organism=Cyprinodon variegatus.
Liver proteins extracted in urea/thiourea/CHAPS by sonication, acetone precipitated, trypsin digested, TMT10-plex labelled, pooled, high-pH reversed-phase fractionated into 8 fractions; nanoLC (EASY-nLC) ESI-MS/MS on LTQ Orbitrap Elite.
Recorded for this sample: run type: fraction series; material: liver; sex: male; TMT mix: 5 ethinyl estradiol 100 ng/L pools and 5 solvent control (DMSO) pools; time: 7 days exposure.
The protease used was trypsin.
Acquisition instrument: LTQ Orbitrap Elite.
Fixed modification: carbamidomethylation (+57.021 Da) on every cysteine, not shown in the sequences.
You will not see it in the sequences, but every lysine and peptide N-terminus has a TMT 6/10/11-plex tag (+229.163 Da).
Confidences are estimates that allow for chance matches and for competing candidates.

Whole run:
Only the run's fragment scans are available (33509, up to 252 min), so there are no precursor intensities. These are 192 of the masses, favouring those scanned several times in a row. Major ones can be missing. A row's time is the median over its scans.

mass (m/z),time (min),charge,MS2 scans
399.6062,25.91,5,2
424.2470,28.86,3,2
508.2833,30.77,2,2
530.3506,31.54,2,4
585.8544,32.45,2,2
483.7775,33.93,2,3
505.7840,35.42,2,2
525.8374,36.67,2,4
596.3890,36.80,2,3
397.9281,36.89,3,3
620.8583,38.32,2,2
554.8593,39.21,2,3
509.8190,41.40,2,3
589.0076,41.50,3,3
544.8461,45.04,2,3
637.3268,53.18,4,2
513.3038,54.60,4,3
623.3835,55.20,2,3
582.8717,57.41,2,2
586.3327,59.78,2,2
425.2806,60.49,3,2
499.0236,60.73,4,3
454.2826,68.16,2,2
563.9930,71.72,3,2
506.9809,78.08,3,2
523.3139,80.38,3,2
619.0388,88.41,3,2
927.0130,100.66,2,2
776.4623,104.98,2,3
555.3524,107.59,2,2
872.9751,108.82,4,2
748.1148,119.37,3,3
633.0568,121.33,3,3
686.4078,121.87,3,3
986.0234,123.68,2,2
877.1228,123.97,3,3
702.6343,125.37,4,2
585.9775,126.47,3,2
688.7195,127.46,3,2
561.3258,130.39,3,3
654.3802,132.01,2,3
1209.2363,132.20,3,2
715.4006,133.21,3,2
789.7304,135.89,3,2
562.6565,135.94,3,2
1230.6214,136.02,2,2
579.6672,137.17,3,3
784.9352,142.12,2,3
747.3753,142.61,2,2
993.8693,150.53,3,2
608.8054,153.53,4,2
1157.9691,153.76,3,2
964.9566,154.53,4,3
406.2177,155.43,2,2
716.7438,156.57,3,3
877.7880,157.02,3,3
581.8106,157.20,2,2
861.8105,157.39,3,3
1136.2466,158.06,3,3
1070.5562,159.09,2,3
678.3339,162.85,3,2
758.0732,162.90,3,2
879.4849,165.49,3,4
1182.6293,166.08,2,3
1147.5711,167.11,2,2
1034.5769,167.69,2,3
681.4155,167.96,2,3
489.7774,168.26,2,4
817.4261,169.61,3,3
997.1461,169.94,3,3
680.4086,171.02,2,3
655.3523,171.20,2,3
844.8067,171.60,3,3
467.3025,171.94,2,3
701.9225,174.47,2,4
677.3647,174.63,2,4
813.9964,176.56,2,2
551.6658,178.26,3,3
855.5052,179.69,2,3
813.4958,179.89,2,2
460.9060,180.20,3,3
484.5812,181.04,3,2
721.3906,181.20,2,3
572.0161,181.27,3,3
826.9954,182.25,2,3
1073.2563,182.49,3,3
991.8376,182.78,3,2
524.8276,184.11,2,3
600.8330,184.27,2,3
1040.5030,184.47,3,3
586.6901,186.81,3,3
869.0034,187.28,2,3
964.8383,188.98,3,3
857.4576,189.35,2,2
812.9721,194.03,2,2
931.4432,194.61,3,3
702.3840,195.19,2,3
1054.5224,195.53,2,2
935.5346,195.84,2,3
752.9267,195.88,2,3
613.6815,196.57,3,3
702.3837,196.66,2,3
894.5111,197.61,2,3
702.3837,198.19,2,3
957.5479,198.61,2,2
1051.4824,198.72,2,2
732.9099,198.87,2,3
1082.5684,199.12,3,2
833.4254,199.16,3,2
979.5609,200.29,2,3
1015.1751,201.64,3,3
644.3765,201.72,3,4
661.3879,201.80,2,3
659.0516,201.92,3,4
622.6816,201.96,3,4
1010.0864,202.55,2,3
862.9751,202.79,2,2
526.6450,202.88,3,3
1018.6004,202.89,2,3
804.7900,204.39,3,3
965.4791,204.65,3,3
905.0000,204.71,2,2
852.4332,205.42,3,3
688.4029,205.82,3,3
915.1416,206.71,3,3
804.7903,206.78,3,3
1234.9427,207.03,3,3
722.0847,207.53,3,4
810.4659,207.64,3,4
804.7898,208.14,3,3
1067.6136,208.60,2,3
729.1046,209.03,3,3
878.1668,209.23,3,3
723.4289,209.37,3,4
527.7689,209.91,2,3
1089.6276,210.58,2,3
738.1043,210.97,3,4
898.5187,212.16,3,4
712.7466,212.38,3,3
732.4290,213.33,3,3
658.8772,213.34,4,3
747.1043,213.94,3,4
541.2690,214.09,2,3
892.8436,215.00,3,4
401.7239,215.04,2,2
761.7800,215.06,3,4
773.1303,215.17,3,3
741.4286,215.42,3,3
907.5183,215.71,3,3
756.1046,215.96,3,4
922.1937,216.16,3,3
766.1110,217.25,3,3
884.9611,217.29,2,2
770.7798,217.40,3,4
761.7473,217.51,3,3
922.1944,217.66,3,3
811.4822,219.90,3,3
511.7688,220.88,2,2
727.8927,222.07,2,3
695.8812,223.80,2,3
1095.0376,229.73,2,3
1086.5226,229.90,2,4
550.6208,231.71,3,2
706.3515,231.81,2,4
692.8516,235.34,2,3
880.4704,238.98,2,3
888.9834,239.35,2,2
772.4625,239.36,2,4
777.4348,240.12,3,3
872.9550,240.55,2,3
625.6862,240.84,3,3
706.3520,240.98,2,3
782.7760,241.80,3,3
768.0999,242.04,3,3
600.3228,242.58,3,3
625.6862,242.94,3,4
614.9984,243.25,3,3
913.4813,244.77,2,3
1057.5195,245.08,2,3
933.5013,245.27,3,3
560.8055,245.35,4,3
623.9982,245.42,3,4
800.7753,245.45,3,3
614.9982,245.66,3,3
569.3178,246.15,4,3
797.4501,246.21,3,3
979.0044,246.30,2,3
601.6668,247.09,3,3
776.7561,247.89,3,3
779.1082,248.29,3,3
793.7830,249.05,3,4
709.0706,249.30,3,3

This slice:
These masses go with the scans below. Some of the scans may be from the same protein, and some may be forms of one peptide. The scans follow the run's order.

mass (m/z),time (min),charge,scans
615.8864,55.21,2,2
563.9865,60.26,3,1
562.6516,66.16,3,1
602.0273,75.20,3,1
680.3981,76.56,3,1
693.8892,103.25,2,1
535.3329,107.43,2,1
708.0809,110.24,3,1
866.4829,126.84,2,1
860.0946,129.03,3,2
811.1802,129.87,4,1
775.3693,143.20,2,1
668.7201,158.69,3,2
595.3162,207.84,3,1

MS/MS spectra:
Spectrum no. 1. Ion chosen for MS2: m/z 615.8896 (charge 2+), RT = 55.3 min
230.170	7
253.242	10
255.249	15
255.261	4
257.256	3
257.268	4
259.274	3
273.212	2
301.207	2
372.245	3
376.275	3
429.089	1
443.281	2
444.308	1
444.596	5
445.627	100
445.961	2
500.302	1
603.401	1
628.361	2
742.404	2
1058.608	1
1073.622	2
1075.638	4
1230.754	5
Fragment matches: y1 +K (376.275); y3 +NI (603.401); b1 +A (301.207); b2 +A (372.245); b3 +A (443.281); b4 +G (500.302); b5 +Q (628.361); b6 +N (742.404); a1 (273.212); parent (1230.754); cleaved tag (230.170)
Candidate sequences: {"AAAGQNIK": "90%"}

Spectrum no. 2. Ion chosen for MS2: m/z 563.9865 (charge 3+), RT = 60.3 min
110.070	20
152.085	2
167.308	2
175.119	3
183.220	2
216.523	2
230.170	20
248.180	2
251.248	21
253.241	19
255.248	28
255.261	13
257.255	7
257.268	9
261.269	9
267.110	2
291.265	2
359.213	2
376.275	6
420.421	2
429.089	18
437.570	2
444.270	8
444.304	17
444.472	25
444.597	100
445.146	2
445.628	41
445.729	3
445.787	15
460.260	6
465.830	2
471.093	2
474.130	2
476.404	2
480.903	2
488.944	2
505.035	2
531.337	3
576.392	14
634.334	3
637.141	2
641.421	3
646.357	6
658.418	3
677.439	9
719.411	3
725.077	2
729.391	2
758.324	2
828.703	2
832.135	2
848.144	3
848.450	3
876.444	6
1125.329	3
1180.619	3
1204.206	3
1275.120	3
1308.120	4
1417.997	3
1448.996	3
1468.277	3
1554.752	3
Fragment matches: y1 +K (376.275); y3 +SL (576.392); y4 +T (677.439); b1 +E (359.213); b2 +T (460.260); b4 +VS (646.357); b6 +TE (876.444); b5-H2O (729.391); a3 (531.337); a6 (848.450); immonium H (110.070); cleaved tag (230.170)
Candidate sequences: {"ETVSTEHTSLK": "90%"}

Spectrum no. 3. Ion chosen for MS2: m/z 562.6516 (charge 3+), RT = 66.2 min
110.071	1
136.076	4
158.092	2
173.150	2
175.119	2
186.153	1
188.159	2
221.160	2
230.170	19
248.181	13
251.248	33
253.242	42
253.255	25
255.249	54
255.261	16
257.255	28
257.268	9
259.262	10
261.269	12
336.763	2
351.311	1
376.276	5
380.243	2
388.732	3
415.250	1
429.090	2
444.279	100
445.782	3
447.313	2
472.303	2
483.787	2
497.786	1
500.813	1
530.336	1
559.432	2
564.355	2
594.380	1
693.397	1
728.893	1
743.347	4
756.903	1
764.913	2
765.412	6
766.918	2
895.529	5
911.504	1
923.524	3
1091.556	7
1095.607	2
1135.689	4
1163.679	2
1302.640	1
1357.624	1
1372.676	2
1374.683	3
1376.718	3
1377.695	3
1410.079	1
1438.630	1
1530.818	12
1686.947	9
Fragment matches: y1 +R (175.119); y7 (743.347); b4²⁺ (472.303); b5²⁺ +G (500.813); b6 +Y (1163.679); y1-NH3 (158.092); a1 (559.432); a6 (1135.689); immonium Y (136.076); cleaved tag (230.170)
Candidate sequences: {"KLQDGYYGGAR": "90%"}

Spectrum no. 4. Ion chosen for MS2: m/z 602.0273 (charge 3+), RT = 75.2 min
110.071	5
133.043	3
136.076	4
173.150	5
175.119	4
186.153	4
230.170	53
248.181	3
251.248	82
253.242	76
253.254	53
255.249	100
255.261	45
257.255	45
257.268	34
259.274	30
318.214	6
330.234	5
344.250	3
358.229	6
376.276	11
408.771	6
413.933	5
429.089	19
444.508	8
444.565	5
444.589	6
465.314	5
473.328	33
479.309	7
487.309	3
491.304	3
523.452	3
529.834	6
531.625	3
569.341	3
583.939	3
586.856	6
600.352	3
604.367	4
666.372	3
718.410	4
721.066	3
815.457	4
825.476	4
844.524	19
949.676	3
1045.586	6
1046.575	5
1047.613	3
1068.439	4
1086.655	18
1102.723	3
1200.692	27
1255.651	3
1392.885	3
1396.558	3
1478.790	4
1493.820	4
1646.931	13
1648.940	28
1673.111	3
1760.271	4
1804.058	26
Fragment matches: y1 +K (376.276); y2 +P (473.328); y3 +M (604.367); y4 +N (718.410); b1 +Q (358.229); b3 +KE (844.524); b4²⁺ +L (479.309); b5 +E (1086.655); b6 +N (1200.692); b7²⁺ +M (666.372); a1 (330.234); parent (1804.058); cleaved tag (230.170)
Candidate sequences: {"QKELENMPK": "99%"}

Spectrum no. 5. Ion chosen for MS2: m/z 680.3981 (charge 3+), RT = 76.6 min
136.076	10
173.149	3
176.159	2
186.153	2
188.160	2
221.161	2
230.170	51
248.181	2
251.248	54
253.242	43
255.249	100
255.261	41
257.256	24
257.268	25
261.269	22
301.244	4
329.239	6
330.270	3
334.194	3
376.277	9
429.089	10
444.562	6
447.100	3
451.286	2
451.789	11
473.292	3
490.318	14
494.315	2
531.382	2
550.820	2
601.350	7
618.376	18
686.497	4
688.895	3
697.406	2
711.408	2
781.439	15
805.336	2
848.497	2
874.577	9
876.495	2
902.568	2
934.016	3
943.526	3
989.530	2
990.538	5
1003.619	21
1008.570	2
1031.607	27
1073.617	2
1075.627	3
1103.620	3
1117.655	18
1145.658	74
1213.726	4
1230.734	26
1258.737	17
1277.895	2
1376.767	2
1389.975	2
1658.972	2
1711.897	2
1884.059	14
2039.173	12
Fragment matches: y1 +K (376.277); y2 +N (490.318); y3 +Q (618.376); y4 +Y (781.439); y6 +NL (1008.570); b1 +V (329.239); b2 +K (686.497); b4 +SE (902.568); b4²⁺ (451.789); b5 +E (1031.607); b6 +N (1145.658); b7 +L (1258.737); b8²⁺ +Y (711.408); y2-NH3 (473.292); y3-NH3 (601.350); a1 (301.244); a4 (874.577); a5 (1003.619); a6 (1117.655); parent (2039.173); immonium Y (136.076); cleaved tag (230.170)
Candidate sequences: {"VKSEENLYQNK": "99%"}

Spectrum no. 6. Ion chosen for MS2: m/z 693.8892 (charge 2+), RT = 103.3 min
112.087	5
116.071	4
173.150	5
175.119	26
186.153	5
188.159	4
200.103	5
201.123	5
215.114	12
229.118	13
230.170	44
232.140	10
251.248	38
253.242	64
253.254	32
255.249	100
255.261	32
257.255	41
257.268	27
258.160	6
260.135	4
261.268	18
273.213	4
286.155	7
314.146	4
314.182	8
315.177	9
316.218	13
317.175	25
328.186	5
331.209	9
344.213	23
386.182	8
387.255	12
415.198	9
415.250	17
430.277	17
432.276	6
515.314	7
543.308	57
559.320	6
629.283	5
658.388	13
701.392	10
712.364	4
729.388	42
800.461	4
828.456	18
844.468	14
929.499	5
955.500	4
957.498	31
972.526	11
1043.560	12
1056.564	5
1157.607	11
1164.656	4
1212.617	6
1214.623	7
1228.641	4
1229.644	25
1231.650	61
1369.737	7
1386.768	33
Fragment matches: y1 +R (175.119); y2 +G (232.140); y3 +V (331.209); y4 +V (430.277); y5 +E (559.320); y6 +V (658.388); y7 +W (844.468); y8 +Q (972.526); y9 +A (1043.560); b1 +N (344.213); b2 +A (415.250); b3 +Q (543.308); b4 +W (729.388); b5 +V (828.456); b6 +E (957.498); b7 +V (1056.564); y2-NH3 (215.114); y3-NH3 (314.182); y8-NH3 (955.500); b4-NH3 (712.364); a1 (316.218); a2 (387.255); a3 (515.314); a4 (701.392); a5 (800.461); a6 (929.499); parent (1386.768); internal VEV (328.186); internal AQW (386.182); internal WVE (415.198); immonium R-NH3 (112.087); cleaved tag (230.170)
Candidate sequences: {"NAQWVEVVGR": "99%"}

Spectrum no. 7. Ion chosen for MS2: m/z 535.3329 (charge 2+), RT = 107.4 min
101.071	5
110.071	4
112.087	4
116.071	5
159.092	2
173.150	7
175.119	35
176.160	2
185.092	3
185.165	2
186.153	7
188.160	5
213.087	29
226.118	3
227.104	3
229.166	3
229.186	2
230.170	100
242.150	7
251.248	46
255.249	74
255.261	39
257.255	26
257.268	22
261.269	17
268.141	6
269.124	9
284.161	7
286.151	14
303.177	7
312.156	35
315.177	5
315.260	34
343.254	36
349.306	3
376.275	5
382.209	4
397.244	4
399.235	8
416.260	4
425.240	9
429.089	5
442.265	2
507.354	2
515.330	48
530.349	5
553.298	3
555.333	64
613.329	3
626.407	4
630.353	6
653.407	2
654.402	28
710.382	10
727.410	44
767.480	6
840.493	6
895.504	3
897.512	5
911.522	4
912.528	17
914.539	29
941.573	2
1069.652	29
Fragment matches: y1 +R (175.119); y2 +Q (303.177); y3 +L (416.260); y4 +V (515.330); y5 +D (630.353); y6 +P (727.410); b1 +L (343.254); b3 +PD (555.333); b4 +V (654.402); b5 +L (767.480); y2-NH3 (286.151); y3-NH3 (399.235); y5-NH3 (613.329); y6-NH3 (710.382); a1 (315.260); a4 (626.407); parent (1069.652); internal PDV (312.156); internal PDVL (425.240); internal PDVLQ (553.298); immonium Q (101.071); immonium R-NH3 (112.087); cleaved tag (230.170)
Candidate sequences: {"LPDVLQR": "99%"}

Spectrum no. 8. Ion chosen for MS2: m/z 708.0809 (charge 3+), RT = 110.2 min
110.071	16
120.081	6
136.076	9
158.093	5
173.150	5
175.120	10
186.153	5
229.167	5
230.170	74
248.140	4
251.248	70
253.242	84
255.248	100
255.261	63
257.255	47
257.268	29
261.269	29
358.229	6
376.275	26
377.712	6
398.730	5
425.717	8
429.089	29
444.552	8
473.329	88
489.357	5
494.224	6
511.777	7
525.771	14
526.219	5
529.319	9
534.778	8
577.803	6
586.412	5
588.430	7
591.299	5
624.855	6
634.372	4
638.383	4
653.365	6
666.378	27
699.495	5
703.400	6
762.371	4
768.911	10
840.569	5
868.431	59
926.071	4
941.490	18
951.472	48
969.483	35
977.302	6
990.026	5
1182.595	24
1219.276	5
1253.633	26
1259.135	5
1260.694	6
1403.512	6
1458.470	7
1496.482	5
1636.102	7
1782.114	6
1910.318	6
Fragment matches: y1 +K (376.275); y2 +P (473.329); y3 +I (586.412); y4 +L (699.495); b3 +IEG (529.319); b4 +H (666.378); b6 +SD (868.431); b7 +T (969.483); b8²⁺ +V (534.778); b9 +N (1182.595); b10 +A (1253.633); b13²⁺ +AVL (768.911); b6-H2O²⁺ (425.717); b7-H2O (951.472); b8-H2O²⁺ (525.771); a4 (638.383); a7 (941.490); immonium H (110.071); cleaved tag (230.170)
Candidate sequences: {"IEGHSDTVNAAVLIPK": "99%"}

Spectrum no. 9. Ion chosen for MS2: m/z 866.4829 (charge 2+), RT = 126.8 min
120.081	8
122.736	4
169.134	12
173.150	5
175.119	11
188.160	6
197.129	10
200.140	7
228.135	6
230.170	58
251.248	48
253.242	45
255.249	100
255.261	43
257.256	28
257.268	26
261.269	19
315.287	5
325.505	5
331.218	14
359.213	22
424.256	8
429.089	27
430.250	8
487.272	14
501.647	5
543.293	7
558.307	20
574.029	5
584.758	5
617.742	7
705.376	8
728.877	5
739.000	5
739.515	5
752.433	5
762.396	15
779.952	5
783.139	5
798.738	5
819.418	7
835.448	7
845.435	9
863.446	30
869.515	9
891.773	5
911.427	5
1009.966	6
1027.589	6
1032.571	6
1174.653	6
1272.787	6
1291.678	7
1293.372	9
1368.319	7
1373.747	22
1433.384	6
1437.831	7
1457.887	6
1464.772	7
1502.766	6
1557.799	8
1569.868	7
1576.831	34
Fragment matches: y1 +R (175.119); y8 (869.515); y10 +GT (1027.589); y11 +F (1174.653); y14 +AGA (1373.747); b1 +E (359.213); b2 +A (430.250); b3 +G (487.272); b4 +A (558.307); b5 +F (705.376); b6 +G (762.396); b7 +T (863.446); y5-NH3 (543.293); b7-H2O (845.435); a1 (331.218); a7 (835.448); internal PVIN (424.256); immonium F (120.081); cleaved tag (230.170)
Candidate sequences: {"EAGAFGTPVINLGTR": "99%"}

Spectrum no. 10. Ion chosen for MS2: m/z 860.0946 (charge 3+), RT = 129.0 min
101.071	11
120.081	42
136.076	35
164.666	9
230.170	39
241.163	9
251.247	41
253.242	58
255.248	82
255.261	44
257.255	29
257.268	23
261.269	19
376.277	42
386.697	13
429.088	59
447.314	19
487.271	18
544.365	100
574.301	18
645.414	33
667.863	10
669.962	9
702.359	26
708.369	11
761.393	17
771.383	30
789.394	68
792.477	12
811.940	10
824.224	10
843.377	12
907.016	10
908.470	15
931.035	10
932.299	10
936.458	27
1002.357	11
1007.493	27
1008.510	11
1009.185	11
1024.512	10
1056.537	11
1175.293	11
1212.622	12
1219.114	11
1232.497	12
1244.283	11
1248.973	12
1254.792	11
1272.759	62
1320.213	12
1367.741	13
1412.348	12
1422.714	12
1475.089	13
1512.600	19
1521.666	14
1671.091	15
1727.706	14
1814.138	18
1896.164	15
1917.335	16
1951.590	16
Fragment matches: y1 +K (376.277); y2 +A (447.314); y3 +P (544.365); y4 +T (645.414); y5 +F (792.477); b3 +EGA (487.271); b4 +S (574.301); b5 +Q (702.359); b6 +S (789.394); b7 +F (936.458); b8 +A (1007.493); b6-H2O (771.383); a6 (761.393); a7 (908.470); immonium Q (101.071); immonium F (120.081); immonium Y (136.076); cleaved tag (230.170)
Candidate sequences: {"EGASQSFAQYNMDQFTPAK": "99%"}

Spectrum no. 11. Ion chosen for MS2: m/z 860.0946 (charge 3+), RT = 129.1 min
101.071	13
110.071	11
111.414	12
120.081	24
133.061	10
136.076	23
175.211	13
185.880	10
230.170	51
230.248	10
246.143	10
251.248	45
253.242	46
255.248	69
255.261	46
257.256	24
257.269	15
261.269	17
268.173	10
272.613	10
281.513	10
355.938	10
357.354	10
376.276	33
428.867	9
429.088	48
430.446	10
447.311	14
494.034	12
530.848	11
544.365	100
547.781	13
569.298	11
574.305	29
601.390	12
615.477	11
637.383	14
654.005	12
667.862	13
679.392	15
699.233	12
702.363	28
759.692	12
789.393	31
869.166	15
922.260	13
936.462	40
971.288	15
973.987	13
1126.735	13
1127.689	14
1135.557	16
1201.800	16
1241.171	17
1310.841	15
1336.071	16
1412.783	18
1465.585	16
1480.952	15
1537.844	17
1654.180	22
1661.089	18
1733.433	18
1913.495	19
The same precursor as scan 10 and at about the same time. The peaks in common include scan 10's b4, b5, b6, b7, y1, y2 and y3.
Fragment matches: y1 +K (376.276); y2 +A (447.311); y3 +P (544.365); b4 (574.305); b5 +Q (702.363); b6 +S (789.393); b7 +F (936.462); b9 +AQ (1135.557); immonium Q (101.071); immonium F (120.081); immonium Y (136.076); cleaved tag (230.170)
Candidate sequences: {"EGASQSFAQYNMDQFTPAK": "90%"}

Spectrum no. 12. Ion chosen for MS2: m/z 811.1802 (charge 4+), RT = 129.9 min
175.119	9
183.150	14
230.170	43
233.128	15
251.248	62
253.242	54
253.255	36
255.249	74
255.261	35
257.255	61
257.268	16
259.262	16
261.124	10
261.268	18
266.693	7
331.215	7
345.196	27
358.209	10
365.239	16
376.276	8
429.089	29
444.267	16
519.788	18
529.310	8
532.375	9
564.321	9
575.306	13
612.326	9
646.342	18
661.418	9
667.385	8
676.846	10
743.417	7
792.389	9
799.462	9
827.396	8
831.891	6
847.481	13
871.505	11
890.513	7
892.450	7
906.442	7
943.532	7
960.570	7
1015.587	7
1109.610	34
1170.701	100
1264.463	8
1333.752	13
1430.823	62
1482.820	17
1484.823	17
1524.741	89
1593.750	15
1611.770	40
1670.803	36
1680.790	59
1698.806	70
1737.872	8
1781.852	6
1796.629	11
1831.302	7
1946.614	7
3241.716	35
Fragment matches: y1 +K (376.276); cleaved tag (230.170)
Candidate sequences: {"HMNGYGSHTFKLVNAAGEAVYCK": "20%", "TPISDALGLPVWVDN(deam)DGNCAALAERK": "10%", "TPISDALGLPVWVDNDGN(deam)CAALAERK": "5%"}

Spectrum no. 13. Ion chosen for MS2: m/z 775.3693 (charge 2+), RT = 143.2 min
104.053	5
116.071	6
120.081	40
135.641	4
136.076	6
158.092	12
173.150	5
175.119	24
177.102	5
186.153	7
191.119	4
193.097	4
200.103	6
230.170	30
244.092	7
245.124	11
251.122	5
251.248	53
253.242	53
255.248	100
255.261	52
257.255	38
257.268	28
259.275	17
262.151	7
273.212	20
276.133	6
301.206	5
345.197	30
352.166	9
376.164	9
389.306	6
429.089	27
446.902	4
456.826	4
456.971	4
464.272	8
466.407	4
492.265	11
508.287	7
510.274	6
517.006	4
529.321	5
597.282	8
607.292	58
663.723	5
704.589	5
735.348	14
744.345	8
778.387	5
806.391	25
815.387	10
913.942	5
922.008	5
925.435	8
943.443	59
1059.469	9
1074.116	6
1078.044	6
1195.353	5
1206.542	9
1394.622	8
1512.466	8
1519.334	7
Fragment matches: y1 +R (175.119); y2 +S (262.151); y5 +GFM (597.282); y6 +F (744.345); y7 +A (815.387); y8 +Q (943.443); b1 +D (345.197); b2 +F (492.265); b3 +N(deam) (607.292); b4 +Q (735.348); b5 +A (806.391); y1-NH3 (158.092); y2-NH3 (245.124); y3-NH3 (376.164); y8-H2O (925.435); a2 (464.272); a5 (778.387); internal AFG (276.133); internal FGF (352.166); immonium M (104.053); immonium F (120.081); cleaved tag (230.170)
Candidate sequences: {"DFN(deam)QAFGFMSR": "99%"}

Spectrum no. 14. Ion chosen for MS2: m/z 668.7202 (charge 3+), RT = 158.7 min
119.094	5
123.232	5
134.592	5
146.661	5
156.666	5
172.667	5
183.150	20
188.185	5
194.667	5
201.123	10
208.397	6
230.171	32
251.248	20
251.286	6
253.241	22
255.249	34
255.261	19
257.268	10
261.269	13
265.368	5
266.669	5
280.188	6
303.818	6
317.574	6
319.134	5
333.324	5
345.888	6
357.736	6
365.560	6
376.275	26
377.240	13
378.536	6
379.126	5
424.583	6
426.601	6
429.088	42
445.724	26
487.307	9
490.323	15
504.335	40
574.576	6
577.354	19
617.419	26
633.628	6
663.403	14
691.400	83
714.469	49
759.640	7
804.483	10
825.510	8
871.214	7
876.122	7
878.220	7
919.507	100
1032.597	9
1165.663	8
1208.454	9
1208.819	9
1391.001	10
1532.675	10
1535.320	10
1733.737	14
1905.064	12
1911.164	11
Fragment matches: y1 +K (376.275); y2 +Q (504.335); y3 +L (617.419); y4 +P (714.469); y4²⁺ (357.736); b1 +F (377.240); b2 +L (490.323); b3 +S (577.354); b4 +N (691.400); b5 +I (804.483); b6 +D (919.507); b7 +L (1032.597); y2-NH3 (487.307); y5-H2O (825.510); a4 (663.403); internal LS (201.123); cleaved tag (230.171)
Candidate sequences: {"FLSNIDLEEPLQK": "99%"}

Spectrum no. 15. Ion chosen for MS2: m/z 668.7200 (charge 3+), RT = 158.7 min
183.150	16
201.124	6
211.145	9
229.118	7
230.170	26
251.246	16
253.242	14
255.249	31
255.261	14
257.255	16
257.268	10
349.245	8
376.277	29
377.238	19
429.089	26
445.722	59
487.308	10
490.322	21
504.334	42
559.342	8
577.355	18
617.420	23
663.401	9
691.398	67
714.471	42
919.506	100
The same precursor as scan 14 and at about the same time. Shared peaks include scan 14's b2, b3, b4, b6, y1, y2, y3 and y4.
Fragment matches: y1 +K (376.277); y2 +Q (504.334); y3 +L (617.420); y4 +P (714.471); b1 +F (377.238); b2 +L (490.322); b3 +S (577.355); b4 +N (691.398); b6 +ID (919.506); y2-NH3 (487.308); b3-H2O (559.342); a1 (349.245); a4 (663.401); internal PL-CO (183.150); internal LS (201.124); internal PL (211.145); internal ID (229.118); cleaved tag (230.170)
Candidate sequences: {"FLSNIDLEEPLQK": "99%"}

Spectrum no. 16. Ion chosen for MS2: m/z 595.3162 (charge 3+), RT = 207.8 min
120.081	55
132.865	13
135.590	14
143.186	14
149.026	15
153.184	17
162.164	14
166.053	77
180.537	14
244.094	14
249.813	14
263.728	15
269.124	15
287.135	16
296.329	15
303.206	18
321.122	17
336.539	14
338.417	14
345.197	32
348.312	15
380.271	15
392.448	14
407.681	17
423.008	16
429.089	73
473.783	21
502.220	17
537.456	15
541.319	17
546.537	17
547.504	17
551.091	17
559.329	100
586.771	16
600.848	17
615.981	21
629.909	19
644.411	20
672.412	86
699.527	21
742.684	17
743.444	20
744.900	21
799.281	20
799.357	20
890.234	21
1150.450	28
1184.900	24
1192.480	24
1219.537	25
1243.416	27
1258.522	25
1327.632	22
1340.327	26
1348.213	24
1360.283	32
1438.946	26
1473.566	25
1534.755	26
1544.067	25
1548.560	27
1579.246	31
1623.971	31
Fragment matches: y1 +M(ox) (166.053); b1 +D (345.197); b3 +IT (559.329); b4 +L (672.412); b5 +A (743.444); b3-H2O (541.319); internal QAS-H2O (269.124); internal QAS (287.135); immonium F (120.081)
Candidate sequences: {"DITLATFIDQASLM(ox)": "90%"}

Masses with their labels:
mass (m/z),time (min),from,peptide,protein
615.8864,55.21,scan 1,AAAGQNIK,Cortactin (A0A3Q2DF18)
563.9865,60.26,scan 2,ETVSTEHTSLK,Cortactin (A0A3Q2DF18)
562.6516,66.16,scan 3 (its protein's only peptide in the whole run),KLQDGYYGGAR,Phosphorylase b kinase regulatory subunit (A0A3Q2GIM9) (rests on one peptide)
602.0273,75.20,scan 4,QKELENMPK,Cortactin (A0A3Q2DF18)
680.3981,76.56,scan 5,VKSEENLYQNK,Bifunctional UDP-N-acetylglucosamine 2-epimerase/N-acetylmannosamine kinase (A0A3Q2GPI8)
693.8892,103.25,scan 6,NAQWVEVVGR,Pterin-4-alpha-carbinolamine dehydratase (A0A3Q2CG52)
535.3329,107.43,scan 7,LPDVLQR,Bifunctional UDP-N-acetylglucosamine 2-epimerase/N-acetylmannosamine kinase (A0A3Q2GPI8)
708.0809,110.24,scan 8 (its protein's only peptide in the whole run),IEGHSDTVNAAVLIPK,Uncharacterized protein (A0A3Q2GC23) (rests on one peptide)
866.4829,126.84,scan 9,EAGAFGTPVINLGTR,Bifunctional UDP-N-acetylglucosamine 2-epimerase/N-acetylmannosamine kinase (A0A3Q2GPI8)
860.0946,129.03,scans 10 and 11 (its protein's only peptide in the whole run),EGASQSFAQYNMDQFTPAK,F-actin-capping protein subunit alpha (A0A3Q2GK86) (rests on one peptide)
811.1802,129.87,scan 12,HMNGYGSHTFKLVNAAGEAVYCK (only a guess),-
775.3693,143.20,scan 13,DFN(deam)QAFGFMSR,Pterin-4-alpha-carbinolamine dehydratase (A0A3Q2CG52)
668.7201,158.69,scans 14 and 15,FLSNIDLEEPLQK,Bifunctional UDP-N-acetylglucosamine 2-epimerase/N-acetylmannosamine kinase (A0A3Q2GPI8)
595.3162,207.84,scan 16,DITLATFIDQASLM(ox),Pterin-4-alpha-carbinolamine dehydratase (A0A3Q2CG52)

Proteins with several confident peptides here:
- Scans 1, 2 and 4: 3 peptides of Cortactin (A0A3Q2DF18). These scans cover residues 4-11 and 59-78 of its 472 residues.
- Scans 5, 7, 9, 14 and 15: 4 peptides of Bifunctional UDP-N-acetylglucosamine 2-epimerase/N-acetylmannosamine kinase (A0A3Q2GPI8). These scans cover residues 30-40, 128-134, 341-355 and 407-419 of its 756 residues.
- Scans 6, 13 and 16: 3 peptides of Pterin-4-alpha-carbinolamine dehydratase (A0A3Q2CG52). These scans cover residues 22-31, 42-52 and 89-102 of its 102 residues.